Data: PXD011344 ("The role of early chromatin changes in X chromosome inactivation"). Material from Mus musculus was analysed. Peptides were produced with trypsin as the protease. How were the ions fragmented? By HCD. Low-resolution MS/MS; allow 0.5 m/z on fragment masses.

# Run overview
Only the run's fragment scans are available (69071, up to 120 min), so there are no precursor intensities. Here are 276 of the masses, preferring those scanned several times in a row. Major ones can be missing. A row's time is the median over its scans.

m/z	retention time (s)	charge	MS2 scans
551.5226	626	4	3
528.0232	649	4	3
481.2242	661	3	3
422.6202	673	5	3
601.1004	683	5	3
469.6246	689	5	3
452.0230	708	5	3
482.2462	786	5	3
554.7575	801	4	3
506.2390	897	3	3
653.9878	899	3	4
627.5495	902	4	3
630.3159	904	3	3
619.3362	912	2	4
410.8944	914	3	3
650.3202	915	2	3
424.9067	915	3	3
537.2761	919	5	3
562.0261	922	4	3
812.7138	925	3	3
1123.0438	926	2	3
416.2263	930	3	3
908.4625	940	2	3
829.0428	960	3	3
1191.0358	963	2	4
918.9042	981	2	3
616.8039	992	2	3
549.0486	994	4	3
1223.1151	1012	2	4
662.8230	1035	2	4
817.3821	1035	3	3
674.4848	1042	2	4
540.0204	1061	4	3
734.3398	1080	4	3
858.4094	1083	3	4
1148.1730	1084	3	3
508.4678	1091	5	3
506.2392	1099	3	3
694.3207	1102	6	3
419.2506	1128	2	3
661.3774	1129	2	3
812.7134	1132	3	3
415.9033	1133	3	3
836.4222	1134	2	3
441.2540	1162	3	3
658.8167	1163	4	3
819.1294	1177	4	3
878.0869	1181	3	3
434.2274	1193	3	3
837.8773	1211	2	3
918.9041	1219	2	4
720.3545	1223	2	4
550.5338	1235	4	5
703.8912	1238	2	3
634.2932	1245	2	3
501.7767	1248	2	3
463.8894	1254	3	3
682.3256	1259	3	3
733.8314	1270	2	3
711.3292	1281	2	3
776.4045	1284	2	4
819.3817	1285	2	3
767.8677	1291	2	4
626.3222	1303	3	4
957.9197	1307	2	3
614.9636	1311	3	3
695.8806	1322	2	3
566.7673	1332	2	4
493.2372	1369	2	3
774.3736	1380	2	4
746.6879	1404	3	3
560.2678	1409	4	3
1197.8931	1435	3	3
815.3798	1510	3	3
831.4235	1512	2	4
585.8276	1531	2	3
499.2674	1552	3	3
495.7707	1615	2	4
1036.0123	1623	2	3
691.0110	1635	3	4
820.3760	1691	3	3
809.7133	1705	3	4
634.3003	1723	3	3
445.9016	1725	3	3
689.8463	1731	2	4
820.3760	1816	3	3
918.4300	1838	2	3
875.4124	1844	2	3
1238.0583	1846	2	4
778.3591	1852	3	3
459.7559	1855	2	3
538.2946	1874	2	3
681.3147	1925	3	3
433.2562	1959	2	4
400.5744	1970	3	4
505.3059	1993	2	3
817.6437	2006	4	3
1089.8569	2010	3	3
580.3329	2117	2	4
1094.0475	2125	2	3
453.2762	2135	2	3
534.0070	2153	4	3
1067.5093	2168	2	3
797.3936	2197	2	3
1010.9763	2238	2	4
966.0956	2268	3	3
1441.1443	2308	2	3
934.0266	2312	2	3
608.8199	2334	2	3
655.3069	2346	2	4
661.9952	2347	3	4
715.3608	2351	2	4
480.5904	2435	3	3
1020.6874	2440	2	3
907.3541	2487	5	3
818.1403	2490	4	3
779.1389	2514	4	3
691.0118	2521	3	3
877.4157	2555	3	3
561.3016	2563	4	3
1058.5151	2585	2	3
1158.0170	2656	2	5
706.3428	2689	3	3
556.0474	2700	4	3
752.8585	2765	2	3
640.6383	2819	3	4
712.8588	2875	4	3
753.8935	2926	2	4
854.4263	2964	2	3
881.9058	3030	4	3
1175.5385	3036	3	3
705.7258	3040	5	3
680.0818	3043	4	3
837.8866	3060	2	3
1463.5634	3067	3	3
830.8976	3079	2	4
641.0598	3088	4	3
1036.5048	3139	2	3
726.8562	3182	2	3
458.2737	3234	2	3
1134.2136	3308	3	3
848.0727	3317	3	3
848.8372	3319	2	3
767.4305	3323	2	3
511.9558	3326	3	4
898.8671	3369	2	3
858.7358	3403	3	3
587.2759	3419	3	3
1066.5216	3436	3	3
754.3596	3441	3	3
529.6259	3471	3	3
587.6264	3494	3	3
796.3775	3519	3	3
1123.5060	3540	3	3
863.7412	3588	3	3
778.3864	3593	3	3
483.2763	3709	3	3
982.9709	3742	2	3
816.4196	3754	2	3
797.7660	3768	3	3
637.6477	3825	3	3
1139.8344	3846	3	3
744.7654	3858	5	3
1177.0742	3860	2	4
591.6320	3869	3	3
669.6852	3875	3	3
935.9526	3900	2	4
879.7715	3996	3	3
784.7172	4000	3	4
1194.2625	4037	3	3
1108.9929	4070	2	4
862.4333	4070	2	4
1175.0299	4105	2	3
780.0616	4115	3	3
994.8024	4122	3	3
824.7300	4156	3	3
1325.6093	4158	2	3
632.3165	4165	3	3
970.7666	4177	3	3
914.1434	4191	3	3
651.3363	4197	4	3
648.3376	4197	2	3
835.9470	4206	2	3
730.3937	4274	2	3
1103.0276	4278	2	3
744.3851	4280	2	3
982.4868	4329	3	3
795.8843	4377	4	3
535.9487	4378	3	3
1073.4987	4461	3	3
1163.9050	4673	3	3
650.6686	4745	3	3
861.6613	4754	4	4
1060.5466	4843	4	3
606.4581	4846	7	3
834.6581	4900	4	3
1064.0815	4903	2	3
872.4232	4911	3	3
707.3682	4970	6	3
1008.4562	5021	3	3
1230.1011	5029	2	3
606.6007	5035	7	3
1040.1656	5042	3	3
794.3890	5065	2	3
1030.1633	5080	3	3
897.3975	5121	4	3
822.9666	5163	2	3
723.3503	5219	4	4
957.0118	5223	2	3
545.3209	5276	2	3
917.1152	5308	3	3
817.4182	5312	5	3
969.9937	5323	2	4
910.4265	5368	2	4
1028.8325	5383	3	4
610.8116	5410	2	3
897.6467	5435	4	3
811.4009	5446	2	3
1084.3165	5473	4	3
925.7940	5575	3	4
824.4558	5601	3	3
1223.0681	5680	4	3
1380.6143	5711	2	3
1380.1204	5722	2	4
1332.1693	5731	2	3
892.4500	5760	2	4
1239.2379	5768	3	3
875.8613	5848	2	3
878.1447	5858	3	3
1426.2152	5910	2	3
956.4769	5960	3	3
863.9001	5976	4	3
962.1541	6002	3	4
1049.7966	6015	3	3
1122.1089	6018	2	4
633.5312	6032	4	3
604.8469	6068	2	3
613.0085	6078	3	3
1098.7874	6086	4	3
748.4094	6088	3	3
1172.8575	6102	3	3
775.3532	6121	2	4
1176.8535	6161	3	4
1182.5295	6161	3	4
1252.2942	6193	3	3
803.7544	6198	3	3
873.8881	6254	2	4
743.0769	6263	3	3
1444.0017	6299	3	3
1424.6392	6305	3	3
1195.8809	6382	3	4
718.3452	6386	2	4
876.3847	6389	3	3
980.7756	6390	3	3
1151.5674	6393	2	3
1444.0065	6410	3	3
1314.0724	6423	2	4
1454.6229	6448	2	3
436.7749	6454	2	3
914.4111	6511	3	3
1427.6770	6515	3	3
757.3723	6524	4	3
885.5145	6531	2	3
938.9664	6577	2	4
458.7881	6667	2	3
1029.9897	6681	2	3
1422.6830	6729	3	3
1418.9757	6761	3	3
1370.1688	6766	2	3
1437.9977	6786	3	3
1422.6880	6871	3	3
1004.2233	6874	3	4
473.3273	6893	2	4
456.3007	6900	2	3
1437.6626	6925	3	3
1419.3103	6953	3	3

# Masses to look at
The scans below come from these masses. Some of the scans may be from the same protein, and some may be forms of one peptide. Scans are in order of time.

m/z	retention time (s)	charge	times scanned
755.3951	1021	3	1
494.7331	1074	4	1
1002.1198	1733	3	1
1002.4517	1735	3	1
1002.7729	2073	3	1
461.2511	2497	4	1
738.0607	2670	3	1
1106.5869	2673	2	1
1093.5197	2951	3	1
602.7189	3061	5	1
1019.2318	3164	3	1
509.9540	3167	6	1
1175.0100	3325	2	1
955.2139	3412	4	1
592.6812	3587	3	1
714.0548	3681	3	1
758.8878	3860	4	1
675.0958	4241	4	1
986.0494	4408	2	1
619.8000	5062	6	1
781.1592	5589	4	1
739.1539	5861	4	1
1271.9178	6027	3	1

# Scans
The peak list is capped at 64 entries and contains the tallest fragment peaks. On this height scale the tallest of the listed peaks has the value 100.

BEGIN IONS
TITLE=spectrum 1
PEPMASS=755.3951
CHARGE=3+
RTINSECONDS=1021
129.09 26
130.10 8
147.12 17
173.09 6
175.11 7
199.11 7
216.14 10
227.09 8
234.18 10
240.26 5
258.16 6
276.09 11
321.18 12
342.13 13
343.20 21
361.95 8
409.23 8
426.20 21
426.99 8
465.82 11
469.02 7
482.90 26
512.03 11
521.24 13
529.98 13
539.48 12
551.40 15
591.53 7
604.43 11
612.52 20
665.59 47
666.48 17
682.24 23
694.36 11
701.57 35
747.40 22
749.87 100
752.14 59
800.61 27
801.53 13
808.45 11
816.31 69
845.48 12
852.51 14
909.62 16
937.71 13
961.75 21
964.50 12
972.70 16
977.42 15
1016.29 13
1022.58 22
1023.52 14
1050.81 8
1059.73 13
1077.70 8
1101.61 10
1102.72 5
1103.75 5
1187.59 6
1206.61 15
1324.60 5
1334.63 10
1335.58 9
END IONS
Putative IDs:
* RADHLEELLEQHKGSSLSSK - 0.99
Interpreted peaks: {"147.12": "y1", "234.18": "y2", "321.18": "y3", "521.24": "y5", "665.59": "y7", "465.82": "y9 2+", "529.98": "y10 2+", "1187.59": "y11", "961.75": "y17 2+", "343.20": "b3", "361.95": "b6 2+", "426.20": "b7 2+", "964.50": "b8", "482.90": "b8 2+", "1077.70": "b9", "539.48": "b9 2+", "1206.61": "b10", "1334.63": "b11", "800.61": "b13 2+", "972.70": "b17 2+", "1016.29": "b18 2+", "1059.73": "b19 2+", "216.14": "y2-H2O", "1050.81": "b19-H2O 2+", "694.36": "a6", "129.09": "a1 or y1-H2O", "666.48": "y7 isotope", "1335.58": "b11 isotope"}

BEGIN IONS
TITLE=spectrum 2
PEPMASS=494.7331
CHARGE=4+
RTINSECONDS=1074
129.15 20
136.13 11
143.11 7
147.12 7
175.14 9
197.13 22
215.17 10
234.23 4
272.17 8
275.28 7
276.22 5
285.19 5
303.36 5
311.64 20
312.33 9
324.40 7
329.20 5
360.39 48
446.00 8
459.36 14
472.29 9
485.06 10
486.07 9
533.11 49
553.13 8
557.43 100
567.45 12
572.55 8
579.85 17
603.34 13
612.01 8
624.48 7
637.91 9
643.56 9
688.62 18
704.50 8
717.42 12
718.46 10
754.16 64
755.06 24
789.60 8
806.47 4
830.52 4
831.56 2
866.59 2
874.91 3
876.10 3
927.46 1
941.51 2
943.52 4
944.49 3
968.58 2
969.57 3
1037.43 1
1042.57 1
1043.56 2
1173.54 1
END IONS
Putative IDs:
* GAVGNCVTTMVHNHYASSK - 0.90
Interpreted peaks: {"147.12": "y1", "234.23": "y2", "806.47": "y7", "943.52": "y8", "472.29": "y8 2+", "1042.57": "y9", "1173.54": "y10", "637.91": "y11 2+", "688.62": "y12 2+", "789.60": "y14 2+", "874.91": "y16 2+", "285.19": "b4", "485.06": "b6-NH3", "129.15": "b2 or y1-H2O", "136.13": "Imm-Y", "944.49": "y8 isotope"}

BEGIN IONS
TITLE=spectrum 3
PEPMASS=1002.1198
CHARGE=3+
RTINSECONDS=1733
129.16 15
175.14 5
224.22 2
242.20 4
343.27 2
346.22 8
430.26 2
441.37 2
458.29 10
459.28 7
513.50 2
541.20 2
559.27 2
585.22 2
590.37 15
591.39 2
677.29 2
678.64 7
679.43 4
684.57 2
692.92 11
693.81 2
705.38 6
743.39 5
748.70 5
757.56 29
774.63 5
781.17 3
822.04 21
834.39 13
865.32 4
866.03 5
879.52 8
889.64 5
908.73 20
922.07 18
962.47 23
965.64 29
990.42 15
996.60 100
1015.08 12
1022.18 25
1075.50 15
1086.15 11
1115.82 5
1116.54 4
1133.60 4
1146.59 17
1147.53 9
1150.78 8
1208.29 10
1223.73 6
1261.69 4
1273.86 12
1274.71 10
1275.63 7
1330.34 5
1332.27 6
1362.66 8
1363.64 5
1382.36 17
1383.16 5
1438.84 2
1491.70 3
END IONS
Putative IDs:
* KLTDTSKDDENHEESEALQEDMLGNR - 0.99
Interpreted peaks: {"175.14": "y1", "346.22": "y3", "590.37": "y5", "705.38": "y6", "834.39": "y7", "962.47": "y8", "1075.50": "y9", "1146.59": "y10", "1362.66": "y12", "1491.70": "y13", "879.52": "y15 2+", "1223.73": "y21 2+", "1382.36": "y24 2+", "922.07": "y24 3+", "242.20": "b2", "343.27": "b3", "458.29": "b4", "559.27": "b5", "1133.60": "b10", "692.92": "b12 2+", "757.56": "b13 2+", "822.04": "b14 2+", "865.32": "b15 2+", "965.64": "b17 2+", "1022.18": "b18 2+", "1086.15": "b19 2+", "1150.78": "b20 2+", "1208.29": "b21 2+", "1330.34": "b23 2+", "224.22": "b2-H2O", "430.26": "a4", "1273.86": "b22 2+ or y22 2+", "591.39": "y5 isotope", "1147.53": "y10 isotope", "1363.64": "y12 isotope"}

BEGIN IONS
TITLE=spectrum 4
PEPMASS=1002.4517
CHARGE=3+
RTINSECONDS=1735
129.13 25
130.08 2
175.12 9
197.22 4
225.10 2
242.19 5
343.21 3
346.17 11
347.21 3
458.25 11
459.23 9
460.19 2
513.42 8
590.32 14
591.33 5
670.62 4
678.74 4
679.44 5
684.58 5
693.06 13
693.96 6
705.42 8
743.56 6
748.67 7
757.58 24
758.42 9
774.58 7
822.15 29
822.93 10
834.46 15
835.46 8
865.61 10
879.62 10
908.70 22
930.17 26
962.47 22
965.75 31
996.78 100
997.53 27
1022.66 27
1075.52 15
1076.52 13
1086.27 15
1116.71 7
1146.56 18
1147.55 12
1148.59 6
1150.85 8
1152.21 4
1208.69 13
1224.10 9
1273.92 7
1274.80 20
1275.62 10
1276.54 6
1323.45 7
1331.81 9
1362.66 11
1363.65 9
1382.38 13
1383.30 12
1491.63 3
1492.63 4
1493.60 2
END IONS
Relative to scan 3, the neutral mass is about 1.00 Da heavier. Recurring here: that scan's y7, y8, y9, y10, y12, y13, y15 2+ and y21 2+.
Putative IDs:
* KLTDTSKDDEN(deam)HEESEALQEDMLGNR - 0.80
Interpreted peaks: {"175.12": "y1", "346.17": "y3", "459.23": "y4", "590.32": "y5", "705.42": "y6", "834.46": "y7", "962.47": "y8", "1075.52": "y9", "1146.56": "y10", "1275.62": "y11", "1362.66": "y12", "1491.63": "y13", "879.62": "y15 2+", "1116.71": "y19 2+", "1224.10": "y21 2+", "1274.80": "y22 2+", "242.19": "b2", "343.21": "b3", "458.25": "b4", "774.58": "b7", "965.75": "b17 2+", "1022.66": "b18 2+", "1208.69": "b21 2+", "1273.92": "b22 2+", "225.10": "b2-NH3", "996.78": "precursor-H2O 3+", "460.19": "y4 isotope", "591.33": "y5 isotope", "835.46": "y7 isotope", "1076.52": "y9 isotope", "1147.55": "y10 isotope", "1276.54": "y11 isotope", "1363.65": "y12 isotope"}

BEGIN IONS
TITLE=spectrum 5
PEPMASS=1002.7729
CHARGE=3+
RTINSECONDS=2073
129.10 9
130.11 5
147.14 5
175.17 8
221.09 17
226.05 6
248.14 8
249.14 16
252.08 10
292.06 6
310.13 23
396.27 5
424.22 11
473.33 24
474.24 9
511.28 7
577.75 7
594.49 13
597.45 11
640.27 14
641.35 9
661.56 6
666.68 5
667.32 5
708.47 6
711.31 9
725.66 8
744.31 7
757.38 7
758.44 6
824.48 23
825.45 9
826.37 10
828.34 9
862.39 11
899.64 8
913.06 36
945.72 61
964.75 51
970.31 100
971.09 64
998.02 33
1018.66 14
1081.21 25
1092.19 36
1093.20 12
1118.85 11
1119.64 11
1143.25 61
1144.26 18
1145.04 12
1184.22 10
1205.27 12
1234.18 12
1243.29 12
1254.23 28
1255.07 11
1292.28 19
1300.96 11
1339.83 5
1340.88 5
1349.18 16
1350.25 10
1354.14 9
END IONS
Putative IDs:
* TAHNSEADLEESFNEHELEPSS(ph)PKTK - 0.55
* TAHNSEADLEESFNEHELEPS(ph)SPKTK - 0.35
Interpreted peaks (best match): {"147.14": "y1", "248.14": "y2", "473.33": "y4", "824.48": "y7", "666.68": "y11 2+", "1292.28": "y22 2+", "1349.18": "y23 2+", "945.72": "y24 3+", "310.13": "b3", "424.22": "b4", "511.28": "b5", "711.31": "b7", "826.37": "b8", "1092.19": "b19 2+", "129.10": "y1-H2O", "1243.29": "y22-H3PO4 2+", "913.06": "y24-H3PO4 3+", "292.06": "b3-H2O", "1018.66": "b18-H2O 2+", "396.27": "a4", "640.27": "y5 or b6", "1184.22": "y20 2+ or b21 2+", "970.31": "precursor-H3PO4 3+", "474.24": "y4 isotope", "825.45": "y7 isotope"}

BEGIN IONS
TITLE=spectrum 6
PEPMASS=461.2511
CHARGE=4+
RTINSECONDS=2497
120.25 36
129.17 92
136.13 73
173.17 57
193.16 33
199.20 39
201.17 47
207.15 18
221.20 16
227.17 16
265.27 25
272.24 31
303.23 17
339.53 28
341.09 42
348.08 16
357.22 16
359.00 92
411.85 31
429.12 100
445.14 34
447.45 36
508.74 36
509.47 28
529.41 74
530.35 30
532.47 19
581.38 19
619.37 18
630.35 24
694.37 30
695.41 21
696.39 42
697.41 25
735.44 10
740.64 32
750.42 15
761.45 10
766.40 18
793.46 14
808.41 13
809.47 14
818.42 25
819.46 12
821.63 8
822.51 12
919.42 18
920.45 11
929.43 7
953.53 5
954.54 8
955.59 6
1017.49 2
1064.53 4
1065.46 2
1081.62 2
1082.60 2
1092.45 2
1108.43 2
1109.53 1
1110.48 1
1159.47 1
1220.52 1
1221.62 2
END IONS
Putative IDs:
* QDLKLDIPTGMTPERK - 0.99
Interpreted peaks: {"303.23": "y2", "529.41": "y4", "265.27": "y4 2+", "630.35": "y5", "761.45": "y6", "818.42": "y7", "919.42": "y8", "508.74": "y9 2+", "339.53": "y9 3+", "357.22": "b3", "1081.62": "b10", "129.17": "y1-H2O", "227.17": "b2-NH3", "581.38": "b5-NH3", "696.39": "b6-NH3", "808.41": "b7-H2O", "809.47": "b7-NH3", "1064.53": "b10-NH3", "532.47": "b10-H2O 2+", "530.35": "y4 isotope", "819.46": "y7 isotope", "920.45": "y8 isotope", "1065.46": "b10-NH3 isotope", "1082.60": "b10 isotope"}

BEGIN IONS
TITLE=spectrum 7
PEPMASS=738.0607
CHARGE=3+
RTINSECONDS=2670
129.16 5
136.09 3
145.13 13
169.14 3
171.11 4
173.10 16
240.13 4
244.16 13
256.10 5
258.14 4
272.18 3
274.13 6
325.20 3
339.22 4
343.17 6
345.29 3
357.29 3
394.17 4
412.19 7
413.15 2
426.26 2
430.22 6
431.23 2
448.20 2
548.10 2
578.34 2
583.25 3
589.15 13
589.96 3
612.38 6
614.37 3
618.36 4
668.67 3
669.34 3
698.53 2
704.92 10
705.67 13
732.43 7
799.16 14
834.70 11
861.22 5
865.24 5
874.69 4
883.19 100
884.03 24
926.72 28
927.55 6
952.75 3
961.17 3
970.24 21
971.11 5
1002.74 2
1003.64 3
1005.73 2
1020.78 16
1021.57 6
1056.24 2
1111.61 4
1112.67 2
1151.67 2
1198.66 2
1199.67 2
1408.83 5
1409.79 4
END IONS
Putative IDs:
* TATSSPASTPLSPMRLPATTPK - 0.99
Interpreted peaks: {"244.16": "y2", "345.29": "y3", "614.37": "y6", "1111.61": "y10", "1408.83": "y13", "704.92": "y13 2+", "799.16": "y15 2+", "834.70": "y16 2+", "883.19": "y17 2+", "589.15": "y17 3+", "926.72": "y18 2+", "970.24": "y19 2+", "1020.78": "y20 2+", "173.10": "b2", "274.13": "b3", "448.20": "b5", "129.16": "y1-H2O", "256.10": "b3-H2O", "343.17": "b4-H2O", "430.22": "b5-H2O", "145.13": "a2", "431.23": "b5-H2O isotope", "1112.67": "y10 isotope", "1409.79": "y13 isotope"}

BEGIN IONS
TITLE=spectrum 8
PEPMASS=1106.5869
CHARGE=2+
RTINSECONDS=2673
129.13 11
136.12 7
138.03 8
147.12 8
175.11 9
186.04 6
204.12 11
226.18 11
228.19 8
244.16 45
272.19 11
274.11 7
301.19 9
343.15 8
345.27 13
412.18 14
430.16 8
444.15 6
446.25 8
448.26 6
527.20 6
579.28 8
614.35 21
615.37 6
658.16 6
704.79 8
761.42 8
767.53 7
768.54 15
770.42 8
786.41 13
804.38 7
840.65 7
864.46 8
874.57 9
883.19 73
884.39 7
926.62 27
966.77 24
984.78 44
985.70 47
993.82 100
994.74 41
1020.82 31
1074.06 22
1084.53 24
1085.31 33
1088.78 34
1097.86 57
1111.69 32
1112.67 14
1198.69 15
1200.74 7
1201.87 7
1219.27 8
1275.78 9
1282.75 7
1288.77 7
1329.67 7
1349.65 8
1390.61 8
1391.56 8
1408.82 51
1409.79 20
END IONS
The same neutral mass as scan 7, in a different charge state and at about the same time. Shared peaks include scan 7's y3, y6, y10, y13, y13 2+, y17 2+, y18 2+ and y20 2+.
Putative IDs:
* TATSSPASTPLSPMRLPATTPK - 0.99
Interpreted peaks: {"147.12": "y1", "244.16": "y2", "345.27": "y3", "446.25": "y4", "614.35": "y6", "1111.69": "y10", "1198.69": "y11", "1408.82": "y13", "704.79": "y13 2+", "883.19": "y17 2+", "926.62": "y18 2+", "1020.82": "y20 2+", "274.11": "b3", "448.26": "b5", "804.38": "b9", "1329.67": "b14", "129.13": "y1-H2O", "226.18": "y2-H2O", "343.15": "b4-H2O", "430.16": "b5-H2O", "527.20": "b6-H2O", "786.41": "b9-H2O", "1097.86": "precursor-H2O 2+", "615.37": "y6 isotope", "1112.67": "y10 isotope", "1409.79": "y13 isotope"}

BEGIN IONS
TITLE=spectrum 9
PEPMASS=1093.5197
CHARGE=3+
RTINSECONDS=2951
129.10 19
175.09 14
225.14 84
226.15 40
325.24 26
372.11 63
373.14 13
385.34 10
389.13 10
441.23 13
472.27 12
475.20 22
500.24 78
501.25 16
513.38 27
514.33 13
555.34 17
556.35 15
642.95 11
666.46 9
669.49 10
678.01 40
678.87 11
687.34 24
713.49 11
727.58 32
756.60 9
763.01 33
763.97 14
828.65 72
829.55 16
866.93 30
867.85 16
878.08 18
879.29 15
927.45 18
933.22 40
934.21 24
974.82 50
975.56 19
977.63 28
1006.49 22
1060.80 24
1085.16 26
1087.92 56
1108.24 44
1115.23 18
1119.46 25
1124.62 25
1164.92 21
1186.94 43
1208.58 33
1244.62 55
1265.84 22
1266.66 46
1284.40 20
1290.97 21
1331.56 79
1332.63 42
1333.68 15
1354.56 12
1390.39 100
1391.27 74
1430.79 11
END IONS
Putative IDs:
* SHFQPDTQNLDAVAVPKVPDSESEPDTAQR - 0.90
Interpreted peaks: {"175.09": "y1", "475.20": "y4", "687.34": "y6", "1119.46": "y10", "1331.56": "y12", "1430.79": "y13", "828.65": "y15 2+", "878.08": "y16 2+", "1284.40": "y24 2+", "1390.39": "y26 2+", "927.45": "y26 3+", "225.14": "b2", "372.11": "b3", "500.24": "b4", "1354.56": "b12", "678.01": "b12 2+", "727.58": "b13 2+", "763.01": "b14 2+", "974.82": "b18 2+", "1115.23": "b21-H2O 2+", "472.27": "a4", "666.46": "y12 2+ or y19 3+", "1087.92": "precursor-H2O 3+", "373.14": "b3 isotope", "501.25": "b4 isotope", "1332.63": "y12 isotope"}

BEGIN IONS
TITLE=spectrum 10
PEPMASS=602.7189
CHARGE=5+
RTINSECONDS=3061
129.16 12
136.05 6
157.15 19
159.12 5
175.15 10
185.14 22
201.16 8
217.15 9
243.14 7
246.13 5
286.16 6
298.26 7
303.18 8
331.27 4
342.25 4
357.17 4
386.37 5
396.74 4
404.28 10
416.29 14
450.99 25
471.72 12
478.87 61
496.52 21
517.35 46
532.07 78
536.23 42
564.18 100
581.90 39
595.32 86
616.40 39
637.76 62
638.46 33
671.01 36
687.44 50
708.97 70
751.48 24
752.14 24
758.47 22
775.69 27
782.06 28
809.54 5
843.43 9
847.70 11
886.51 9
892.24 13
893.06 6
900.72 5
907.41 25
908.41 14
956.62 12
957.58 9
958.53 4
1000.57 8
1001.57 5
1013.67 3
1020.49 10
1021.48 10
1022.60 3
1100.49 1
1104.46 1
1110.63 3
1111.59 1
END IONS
Putative IDs:
* RREVTEEEAERFIHQVNQAAVTIQR - 0.99
Interpreted peaks: {"175.15": "y1", "303.18": "y2", "416.29": "y3", "517.35": "y4", "616.40": "y5", "687.44": "y6", "758.47": "y7", "886.51": "y8", "1000.57": "y9", "386.37": "b6 2+", "450.99": "b7 2+", "1100.49": "b9", "892.24": "b14 2+", "595.32": "b14 3+", "671.01": "b16 3+", "708.97": "b17 3+", "751.48": "b18 3+", "286.16": "y2-NH3", "129.16": "a1", "157.15": "y1-H2O or b2 2+", "637.76": "b15 3+ or y16 3+", "1001.57": "y9 isotope"}

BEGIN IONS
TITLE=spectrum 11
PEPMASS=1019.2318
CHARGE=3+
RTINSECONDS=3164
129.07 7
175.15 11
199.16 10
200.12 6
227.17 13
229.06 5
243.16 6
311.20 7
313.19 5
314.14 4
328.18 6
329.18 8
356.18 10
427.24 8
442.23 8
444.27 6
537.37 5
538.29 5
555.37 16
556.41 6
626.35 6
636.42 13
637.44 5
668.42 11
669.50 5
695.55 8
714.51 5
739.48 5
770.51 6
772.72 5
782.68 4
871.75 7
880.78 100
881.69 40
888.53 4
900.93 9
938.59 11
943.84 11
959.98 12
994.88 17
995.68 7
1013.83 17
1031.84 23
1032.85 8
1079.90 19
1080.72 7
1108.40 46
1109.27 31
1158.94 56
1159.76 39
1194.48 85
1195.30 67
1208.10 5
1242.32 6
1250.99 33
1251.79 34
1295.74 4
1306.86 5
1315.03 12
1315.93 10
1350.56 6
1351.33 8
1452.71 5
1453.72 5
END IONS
Putative IDs:
* LLEAQIATGGIIDPVHSHRVPVDVAYKR via the M+1 peak - 0.15
* LLEAQIATGGIIDPVHSHR(cit)VPVDVAYKR - 0.10
Interpreted peaks (best match): {"175.15": "y1", "636.42": "y5", "782.68": "y13 2+", "880.78": "y15 2+", "994.88": "y17 2+", "1079.90": "y19 2+", "1108.40": "y20 2+", "1158.94": "y21 2+", "1194.48": "y22 2+", "1250.99": "y23 2+", "1315.03": "y24 2+", "900.93": "y25 3+", "943.84": "y26 3+", "227.17": "b2", "356.18": "b3", "427.24": "b4", "555.37": "b5", "668.42": "b6", "739.48": "b7", "1295.74": "b13", "538.29": "b5-NH3", "199.16": "a2", "328.18": "a3", "556.41": "b5 isotope", "637.44": "y5 isotope", "669.50": "b6 isotope"}

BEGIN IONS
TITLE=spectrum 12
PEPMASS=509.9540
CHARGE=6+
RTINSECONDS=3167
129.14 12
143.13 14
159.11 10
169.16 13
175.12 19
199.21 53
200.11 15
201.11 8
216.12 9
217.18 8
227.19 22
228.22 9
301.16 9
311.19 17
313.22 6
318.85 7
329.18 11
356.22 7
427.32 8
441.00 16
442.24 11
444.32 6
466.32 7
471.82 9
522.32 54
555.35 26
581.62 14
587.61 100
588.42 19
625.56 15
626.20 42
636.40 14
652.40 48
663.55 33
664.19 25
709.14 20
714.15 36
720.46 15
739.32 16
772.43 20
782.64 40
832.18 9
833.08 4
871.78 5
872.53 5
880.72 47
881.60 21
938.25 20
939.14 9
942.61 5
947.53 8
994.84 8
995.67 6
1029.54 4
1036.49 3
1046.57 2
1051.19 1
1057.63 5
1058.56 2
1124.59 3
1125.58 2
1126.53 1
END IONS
Putative IDs:
* LLEAQIATGGIIDPVHSHRVPVDVAYKR - 0.99
Interpreted peaks: {"175.12": "y1", "466.32": "y3", "636.40": "y5", "318.85": "y5 2+", "947.53": "y8", "1046.57": "y9", "714.15": "y12 2+", "782.64": "y13 2+", "832.18": "y14 2+", "880.72": "y15 2+", "587.61": "y15 3+", "938.25": "y16 2+", "994.84": "y17 2+", "663.55": "y17 3+", "720.46": "y19 3+", "227.19": "b2", "356.22": "b3", "427.32": "b4", "555.35": "b5", "1029.54": "y9-NH3", "199.21": "a2", "739.32": "b7 or y20 3+"}

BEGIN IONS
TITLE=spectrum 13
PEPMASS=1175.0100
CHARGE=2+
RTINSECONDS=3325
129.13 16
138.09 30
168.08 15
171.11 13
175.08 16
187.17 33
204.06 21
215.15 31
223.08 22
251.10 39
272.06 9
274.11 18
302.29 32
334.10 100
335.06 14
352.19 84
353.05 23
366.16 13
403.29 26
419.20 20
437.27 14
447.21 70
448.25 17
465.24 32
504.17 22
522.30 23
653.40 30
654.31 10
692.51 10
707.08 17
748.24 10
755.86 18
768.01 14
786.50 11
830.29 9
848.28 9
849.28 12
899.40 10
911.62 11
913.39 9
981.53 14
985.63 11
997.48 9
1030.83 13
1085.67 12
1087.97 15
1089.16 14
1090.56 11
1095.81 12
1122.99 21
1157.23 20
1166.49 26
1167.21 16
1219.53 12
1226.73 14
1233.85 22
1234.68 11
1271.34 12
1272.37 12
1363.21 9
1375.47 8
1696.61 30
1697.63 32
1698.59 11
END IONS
Putative IDs: no confident match

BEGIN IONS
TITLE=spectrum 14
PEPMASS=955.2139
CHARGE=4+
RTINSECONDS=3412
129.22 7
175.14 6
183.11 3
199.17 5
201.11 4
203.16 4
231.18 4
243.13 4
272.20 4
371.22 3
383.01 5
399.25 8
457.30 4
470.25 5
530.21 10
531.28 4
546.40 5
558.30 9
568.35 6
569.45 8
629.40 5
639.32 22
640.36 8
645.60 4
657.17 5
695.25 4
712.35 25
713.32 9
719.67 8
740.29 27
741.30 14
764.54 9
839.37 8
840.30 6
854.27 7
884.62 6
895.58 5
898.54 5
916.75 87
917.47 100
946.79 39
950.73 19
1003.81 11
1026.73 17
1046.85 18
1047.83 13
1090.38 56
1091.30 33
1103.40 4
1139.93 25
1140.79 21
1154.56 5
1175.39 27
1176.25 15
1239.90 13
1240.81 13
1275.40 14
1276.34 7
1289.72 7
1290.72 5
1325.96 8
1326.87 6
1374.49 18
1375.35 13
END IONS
Putative IDs:
* (pyro)-QAPCGQACVTEPTAEAVSSIGENSSKPTPVMPIHNKR - 0.99
Interpreted peaks: {"175.14": "y1", "764.54": "y6", "895.58": "y7", "546.40": "y9 2+", "1289.72": "y11", "645.60": "y11 2+", "946.79": "y17 2+", "1046.85": "y19 2+", "1090.38": "y20 2+", "1139.93": "y21 2+", "1175.39": "y22 2+", "1239.90": "y23 2+", "1275.40": "y24 2+", "1325.96": "y25 2+", "1374.49": "y26 2+", "916.75": "y26 3+", "183.11": "b2", "568.35": "b6", "639.32": "b7", "399.25": "y3-H2O", "898.54": "b19-H2O 2+", "950.73": "precursor-H2O 4+", "640.36": "b7 isotope", "1290.72": "y11 isotope"}

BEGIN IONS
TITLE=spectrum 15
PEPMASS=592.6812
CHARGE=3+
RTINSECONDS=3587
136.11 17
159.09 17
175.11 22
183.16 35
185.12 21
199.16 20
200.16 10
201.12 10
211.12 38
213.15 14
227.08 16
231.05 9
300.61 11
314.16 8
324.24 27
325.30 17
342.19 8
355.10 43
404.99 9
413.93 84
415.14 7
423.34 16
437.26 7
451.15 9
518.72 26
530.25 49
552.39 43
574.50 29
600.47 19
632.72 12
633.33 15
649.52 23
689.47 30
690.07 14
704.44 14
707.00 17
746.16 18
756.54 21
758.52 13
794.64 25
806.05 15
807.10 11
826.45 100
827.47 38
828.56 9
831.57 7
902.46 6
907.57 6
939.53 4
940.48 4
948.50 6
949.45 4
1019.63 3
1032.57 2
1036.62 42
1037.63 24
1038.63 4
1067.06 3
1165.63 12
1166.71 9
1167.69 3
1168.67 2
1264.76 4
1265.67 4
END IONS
Putative IDs:
* STPLLVEPLPESPLKR - 0.99
Interpreted peaks: {"175.11": "y1", "600.47": "y5", "300.61": "y5 2+", "826.45": "y7", "413.93": "y7 2+", "939.53": "y8", "314.16": "y8 3+", "1036.62": "y9", "518.72": "y9 2+", "1165.63": "y10", "1264.76": "y11", "633.33": "y11 2+", "689.47": "y12 2+", "746.16": "y13 2+", "794.64": "y14 2+", "530.25": "y14 3+", "574.50": "y10-H2O 2+", "827.47": "y7 isotope", "1037.63": "y9 isotope", "1166.71": "y10 isotope", "1265.67": "y11 isotope"}

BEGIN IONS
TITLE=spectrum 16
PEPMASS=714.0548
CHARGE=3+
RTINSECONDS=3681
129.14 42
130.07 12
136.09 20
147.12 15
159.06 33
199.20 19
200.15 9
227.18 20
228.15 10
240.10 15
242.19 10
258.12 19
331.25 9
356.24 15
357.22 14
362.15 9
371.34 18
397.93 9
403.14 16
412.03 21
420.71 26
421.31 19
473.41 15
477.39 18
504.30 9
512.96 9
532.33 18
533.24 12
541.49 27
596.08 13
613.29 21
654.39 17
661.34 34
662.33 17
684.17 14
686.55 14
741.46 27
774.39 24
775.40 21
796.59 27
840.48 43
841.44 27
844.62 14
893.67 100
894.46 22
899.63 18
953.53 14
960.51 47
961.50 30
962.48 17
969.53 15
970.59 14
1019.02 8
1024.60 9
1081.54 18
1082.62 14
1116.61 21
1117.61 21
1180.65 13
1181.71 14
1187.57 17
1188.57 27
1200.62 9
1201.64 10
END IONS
Putative IDs:
* QALRGTNVIAGVWLEEAGQK - 0.98
Interpreted peaks: {"147.12": "y1", "403.14": "y4", "532.33": "y5", "661.34": "y6", "331.25": "y6 2+", "774.39": "y7", "960.51": "y8", "1116.61": "y10", "1187.57": "y11", "741.46": "b7", "371.34": "b7 2+", "840.48": "b8", "420.71": "b8 2+", "953.53": "b9", "477.39": "b9 2+", "1024.60": "b10", "512.96": "b10 2+", "1081.54": "b11", "541.49": "b11 2+", "1180.65": "b12", "684.17": "b13 2+", "129.14": "y1-H2O", "258.12": "y2-NH3", "159.06": "Imm-W", "662.33": "y6 isotope", "841.44": "b8 isotope", "961.50": "y8 isotope", "1082.62": "b11 isotope"}

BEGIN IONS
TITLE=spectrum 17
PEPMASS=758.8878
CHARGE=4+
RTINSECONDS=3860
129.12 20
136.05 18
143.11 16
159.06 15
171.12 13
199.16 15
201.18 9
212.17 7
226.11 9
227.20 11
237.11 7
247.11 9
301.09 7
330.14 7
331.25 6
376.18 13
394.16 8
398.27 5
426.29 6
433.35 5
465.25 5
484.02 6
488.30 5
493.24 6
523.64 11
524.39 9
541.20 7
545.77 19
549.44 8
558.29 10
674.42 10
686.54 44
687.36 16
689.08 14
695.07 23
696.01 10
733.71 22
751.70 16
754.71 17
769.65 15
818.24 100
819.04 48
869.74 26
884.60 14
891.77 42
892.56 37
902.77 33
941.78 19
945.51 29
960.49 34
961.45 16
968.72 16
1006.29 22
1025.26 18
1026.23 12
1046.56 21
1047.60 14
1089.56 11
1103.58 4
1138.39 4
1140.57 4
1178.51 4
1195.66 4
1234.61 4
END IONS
Putative IDs:
* TPQVGDRVLVEATYNPNMPFKWNAQR via the M+1 peak - 0.85
Interpreted peaks: {"488.30": "y4", "674.42": "y5", "1046.56": "y8", "695.07": "y11 2+", "869.74": "y22 3+", "902.77": "y23 3+", "945.51": "y24 3+", "199.16": "b2", "426.29": "b4", "484.02": "b9 2+", "465.25": "b5-H2O", "171.12": "a2", "398.27": "a4", "136.05": "Imm-Y", "159.06": "Imm-W"}

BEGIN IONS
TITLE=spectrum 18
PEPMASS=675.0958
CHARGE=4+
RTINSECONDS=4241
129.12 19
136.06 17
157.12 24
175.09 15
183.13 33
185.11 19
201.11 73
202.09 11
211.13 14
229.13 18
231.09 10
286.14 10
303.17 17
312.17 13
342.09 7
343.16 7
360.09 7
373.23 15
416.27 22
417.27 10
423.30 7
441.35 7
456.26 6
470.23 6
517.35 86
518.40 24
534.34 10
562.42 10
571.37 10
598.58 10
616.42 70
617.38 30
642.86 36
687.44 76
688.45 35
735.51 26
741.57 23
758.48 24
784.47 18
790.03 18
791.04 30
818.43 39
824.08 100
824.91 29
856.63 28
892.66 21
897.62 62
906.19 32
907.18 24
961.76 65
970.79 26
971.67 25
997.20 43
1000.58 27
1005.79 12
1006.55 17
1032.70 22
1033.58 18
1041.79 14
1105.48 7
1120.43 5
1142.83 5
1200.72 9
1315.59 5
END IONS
Compared with scan 10, this peptide measures about 312.20 Da lighter. Shared peaks include scan 10's y1, y2, y3, y4, y5, y6, y7 and y9.
Putative IDs:
* EVTEEEAERFIHQVNQAAVTIQR - 0.99
Interpreted peaks: {"175.09": "y1", "303.17": "y2", "416.27": "y3", "517.35": "y4", "616.42": "y5", "687.44": "y6", "758.48": "y7", "1000.58": "y9", "1120.43": "y19 2+", "824.08": "y21 3+", "229.13": "b2", "906.19": "b15 2+", "970.79": "b16 2+", "1041.79": "b18 2+", "157.12": "y1-H2O", "286.14": "y2-NH3", "211.13": "b2-H2O", "312.17": "b3-H2O", "441.35": "b4-H2O", "1315.59": "b11-H2O", "791.04": "b13-H2O 2+", "897.62": "b15-H2O 2+", "961.76": "b16-H2O 2+", "997.20": "b17-H2O 2+", "1032.70": "b18-H2O 2+", "201.11": "a2", "518.40": "y4 isotope", "617.38": "y5 isotope", "688.45": "y6 isotope"}

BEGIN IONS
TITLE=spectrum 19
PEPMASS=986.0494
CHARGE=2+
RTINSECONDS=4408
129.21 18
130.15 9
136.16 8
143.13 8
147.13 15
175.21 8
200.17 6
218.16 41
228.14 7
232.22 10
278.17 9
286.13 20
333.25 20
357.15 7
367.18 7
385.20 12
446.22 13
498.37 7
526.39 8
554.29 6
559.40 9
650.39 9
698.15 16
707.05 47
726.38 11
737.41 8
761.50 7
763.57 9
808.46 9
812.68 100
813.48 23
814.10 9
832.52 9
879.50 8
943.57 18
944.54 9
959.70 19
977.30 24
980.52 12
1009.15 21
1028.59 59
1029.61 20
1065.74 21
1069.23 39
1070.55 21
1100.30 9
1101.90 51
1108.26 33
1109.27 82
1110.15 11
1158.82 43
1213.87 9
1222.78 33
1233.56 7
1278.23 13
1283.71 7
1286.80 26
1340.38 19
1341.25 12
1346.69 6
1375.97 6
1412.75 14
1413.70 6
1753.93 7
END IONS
Putative IDs:
* LSFSGLRAPVPASELLDAK - 0.99
Interpreted peaks: {"147.13": "y1", "218.16": "y2", "333.25": "y3", "446.22": "y4", "559.40": "y5", "943.57": "y9", "812.68": "y16 2+", "761.50": "b7", "832.52": "b8", "1028.59": "b10", "1283.71": "b13", "1412.75": "b14", "707.05": "b14 2+", "763.57": "b15 2+", "129.21": "y1-H2O", "200.17": "y2-H2O", "554.29": "b11-H2O 2+", "977.30": "precursor-H2O 2+", "944.54": "y9 isotope", "1029.61": "b10 isotope", "1413.70": "b14 isotope"}

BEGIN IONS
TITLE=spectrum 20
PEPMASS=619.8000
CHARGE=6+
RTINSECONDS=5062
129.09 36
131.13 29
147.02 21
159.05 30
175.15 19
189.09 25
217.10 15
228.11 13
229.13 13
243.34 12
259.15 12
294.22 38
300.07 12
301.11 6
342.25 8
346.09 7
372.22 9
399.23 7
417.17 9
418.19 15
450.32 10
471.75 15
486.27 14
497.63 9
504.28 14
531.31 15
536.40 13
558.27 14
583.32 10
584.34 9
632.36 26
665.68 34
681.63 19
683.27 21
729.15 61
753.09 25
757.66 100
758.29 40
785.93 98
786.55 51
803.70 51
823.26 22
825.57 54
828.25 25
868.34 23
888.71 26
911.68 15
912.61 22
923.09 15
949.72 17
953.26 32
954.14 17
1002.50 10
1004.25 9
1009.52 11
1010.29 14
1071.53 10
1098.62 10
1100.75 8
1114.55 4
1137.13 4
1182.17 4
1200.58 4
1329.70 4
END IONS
Putative IDs:
* ASSGNSALDVNRNESLGHEMAMLEEELRHLEFK - 0.98
Interpreted peaks: {"147.02": "y1", "294.22": "y2", "536.40": "y4", "471.75": "y7 2+", "1071.53": "y8", "1200.58": "y9", "1329.70": "y10", "665.68": "y10 2+", "823.26": "y13 2+", "888.71": "y14 2+", "953.26": "y15 2+", "681.63": "y16 3+", "159.05": "b2", "417.17": "b5", "504.28": "b6", "758.29": "b22 3+", "129.09": "y1-H2O", "228.11": "b3-H2O", "399.23": "b5-H2O", "486.27": "b6-H2O", "558.27": "b7-NH3", "131.13": "a2"}

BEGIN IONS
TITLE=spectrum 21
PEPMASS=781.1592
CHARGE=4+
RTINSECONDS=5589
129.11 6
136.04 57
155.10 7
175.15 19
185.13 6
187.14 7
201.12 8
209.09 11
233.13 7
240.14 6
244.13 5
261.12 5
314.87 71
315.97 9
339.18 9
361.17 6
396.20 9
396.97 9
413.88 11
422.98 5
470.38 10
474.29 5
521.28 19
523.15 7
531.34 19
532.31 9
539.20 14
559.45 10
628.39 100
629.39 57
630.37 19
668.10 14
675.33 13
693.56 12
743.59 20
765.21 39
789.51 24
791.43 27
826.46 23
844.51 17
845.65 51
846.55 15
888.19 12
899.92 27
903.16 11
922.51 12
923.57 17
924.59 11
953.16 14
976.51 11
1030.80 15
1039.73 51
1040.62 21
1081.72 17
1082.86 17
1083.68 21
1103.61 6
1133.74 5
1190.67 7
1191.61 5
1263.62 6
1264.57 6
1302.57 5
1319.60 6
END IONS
Putative IDs:
* TRTSIIATISPASFNLEETLSTLEYAHR - 0.90
Interpreted peaks: {"175.15": "y1", "675.33": "y5", "976.51": "y8", "1190.67": "y10", "1319.60": "y11", "1039.73": "y18 2+", "693.56": "y18 3+", "743.59": "b7", "844.51": "b8", "422.98": "b8 2+", "523.15": "b10 2+", "1302.57": "y11-NH3", "903.16": "y15-H2O 2+", "240.14": "b2-H2O", "826.46": "b8-H2O", "531.34": "a5", "559.45": "b5 or y14 3+", "136.04": "Imm-Y", "1191.61": "y10 isotope"}

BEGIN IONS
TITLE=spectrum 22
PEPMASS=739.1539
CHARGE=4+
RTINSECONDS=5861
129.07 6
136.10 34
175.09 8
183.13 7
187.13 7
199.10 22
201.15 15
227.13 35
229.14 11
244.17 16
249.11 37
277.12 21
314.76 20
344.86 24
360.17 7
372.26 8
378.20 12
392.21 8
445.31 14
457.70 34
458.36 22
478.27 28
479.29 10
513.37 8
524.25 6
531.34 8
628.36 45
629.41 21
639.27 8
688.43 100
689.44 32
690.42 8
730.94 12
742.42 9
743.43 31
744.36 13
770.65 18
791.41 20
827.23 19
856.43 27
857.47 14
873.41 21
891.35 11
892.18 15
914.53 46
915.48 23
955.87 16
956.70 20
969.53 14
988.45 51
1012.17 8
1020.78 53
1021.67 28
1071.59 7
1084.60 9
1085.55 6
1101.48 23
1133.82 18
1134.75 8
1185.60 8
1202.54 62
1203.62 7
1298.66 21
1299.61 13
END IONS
Putative IDs:
* ARATLDDLLDTLKLLEEEPEPLPHPK - 0.99
Interpreted peaks: {"244.17": "y2", "478.27": "y4", "688.43": "y6", "344.86": "y6 2+", "914.53": "y8", "457.70": "y8 2+", "513.37": "b5", "628.36": "b6", "314.76": "b6 2+", "743.43": "b7", "856.43": "b8", "969.53": "b9", "1084.60": "b10", "1185.60": "b11", "1298.66": "b12", "770.65": "b14 2+", "827.23": "b15 2+", "891.35": "b16 2+", "1020.78": "b18 2+", "1133.82": "b20 2+", "129.07": "y1-H2O", "227.13": "y2-NH3", "479.29": "y4 isotope", "629.41": "b6 isotope", "689.44": "y6 isotope", "744.36": "b7 isotope", "857.47": "b8 isotope", "915.48": "y8 isotope", "1085.55": "b10 isotope", "1299.61": "b12 isotope"}

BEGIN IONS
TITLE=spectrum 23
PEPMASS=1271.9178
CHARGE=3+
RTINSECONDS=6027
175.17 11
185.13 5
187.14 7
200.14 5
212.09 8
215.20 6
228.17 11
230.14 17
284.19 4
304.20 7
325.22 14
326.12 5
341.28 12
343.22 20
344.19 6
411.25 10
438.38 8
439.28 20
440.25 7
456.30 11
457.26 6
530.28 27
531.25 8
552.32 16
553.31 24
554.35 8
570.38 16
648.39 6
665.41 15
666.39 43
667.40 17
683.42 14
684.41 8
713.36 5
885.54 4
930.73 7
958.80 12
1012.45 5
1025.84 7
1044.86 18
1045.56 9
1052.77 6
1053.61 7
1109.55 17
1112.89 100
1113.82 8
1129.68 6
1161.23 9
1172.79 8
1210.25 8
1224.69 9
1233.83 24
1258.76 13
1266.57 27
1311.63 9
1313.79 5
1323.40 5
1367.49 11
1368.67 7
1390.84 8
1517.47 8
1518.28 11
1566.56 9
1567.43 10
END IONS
Putative IDs: unknown

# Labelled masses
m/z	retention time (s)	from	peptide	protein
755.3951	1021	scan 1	RADHLEELLEQHKGSSLSSK	Cep131
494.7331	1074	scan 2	GAVGNCVTTMVHNHYASSK	Cep131
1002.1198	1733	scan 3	KLTDTSKDDENHEESEALQEDMLGNR	Ccar1
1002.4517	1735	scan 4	KLTDTSKDDEN(deam)HEESEALQEDMLGNR (uncertain)	Ccar1, if the peptide is right
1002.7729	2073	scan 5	TAHNSEADLEESFNEHELEPSS(ph)PKTK (site uncertain)	Phf6
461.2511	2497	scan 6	QDLKLDIPTGMTPERK	Kif11
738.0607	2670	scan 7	TATSSPASTPLSPMRLPATTPK	Rrp1b
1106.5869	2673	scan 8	TATSSPASTPLSPMRLPATTPK	Rrp1b
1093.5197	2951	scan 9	SHFQPDTQNLDAVAVPKVPDSESEPDTAQR	Rrp1b
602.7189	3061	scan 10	RREVTEEEAERFIHQVNQAAVTIQR	Cep131
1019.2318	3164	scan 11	LLEAQIATGGIIDPVHSHRVPVDVAYKR via the M+1 peak (only a guess)	Plec, if the peptide is right
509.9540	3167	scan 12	LLEAQIATGGIIDPVHSHRVPVDVAYKR	Plec
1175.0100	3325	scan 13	unknown	-
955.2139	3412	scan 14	(pyro)-QAPCGQACVTEPTAEAVSSIGENSSKPTPVMPIHNKR	Rrp1b
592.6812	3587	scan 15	STPLLVEPLPESPLKR	Pdzd4
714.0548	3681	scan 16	QALRGTNVIAGVWLEEAGQK	Plec
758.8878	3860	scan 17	TPQVGDRVLVEATYNPNMPFKWNAQR via the M+1 peak	Ccar1
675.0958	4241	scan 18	EVTEEEAERFIHQVNQAAVTIQR	Cep131
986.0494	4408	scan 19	LSFSGLRAPVPASELLDAK	Plec
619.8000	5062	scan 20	ASSGNSALDVNRNESLGHEMAMLEEELRHLEFK	Pdzd4
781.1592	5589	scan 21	TRTSIIATISPASFNLEETLSTLEYAHR	Kif11
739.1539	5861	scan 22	ARATLDDLLDTLKLLEEEPEPLPHPK	Cep131
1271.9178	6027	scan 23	unknown	-

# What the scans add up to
- Scans 1, 2, 10, 18 and 22: 5 peptides of Centrosomal protein of 131 kDa (Cep131, Q62036). These scans cover residues 174-192, 247-271, 438-463 and 1041-1060 of its 1060 residues.
- Scans 3 and 17: 2 peptides of Cell division cycle and apoptosis regulator protein 1 (Ccar1, Q8CH18). These scans cover residues 176-201 and 974-999 of its 1146 residues. Scan 4 may belong here too.
- Scans 6 and 21: 2 peptides of Kinesin-like protein KIF11 (Kif11, Q6P9P6). These scans cover residues 327-354 and 914-929 of its 1052 residues.
- Scans 7, 8, 9 and 14: 3 peptides of Ribosomal RNA processing protein 1 homolog B (Rrp1b, Q91YK2). These scans cover residues 385-451 and 694-715 of its 724 residues.
- Scans 12, 16 and 19: 3 peptides of Plectin (Plec, Q9QXS1). These scans cover residues 2949-2976, 3162-3181 and 3447-3465 of its 4691 residues. Scan 11 may belong here too.
- Scans 15 and 20: 2 peptides of PDZ domain-containing protein 4 (Pdzd4, Q9QY39). These scans cover residues 385-417 and 484-499 of its 772 residues.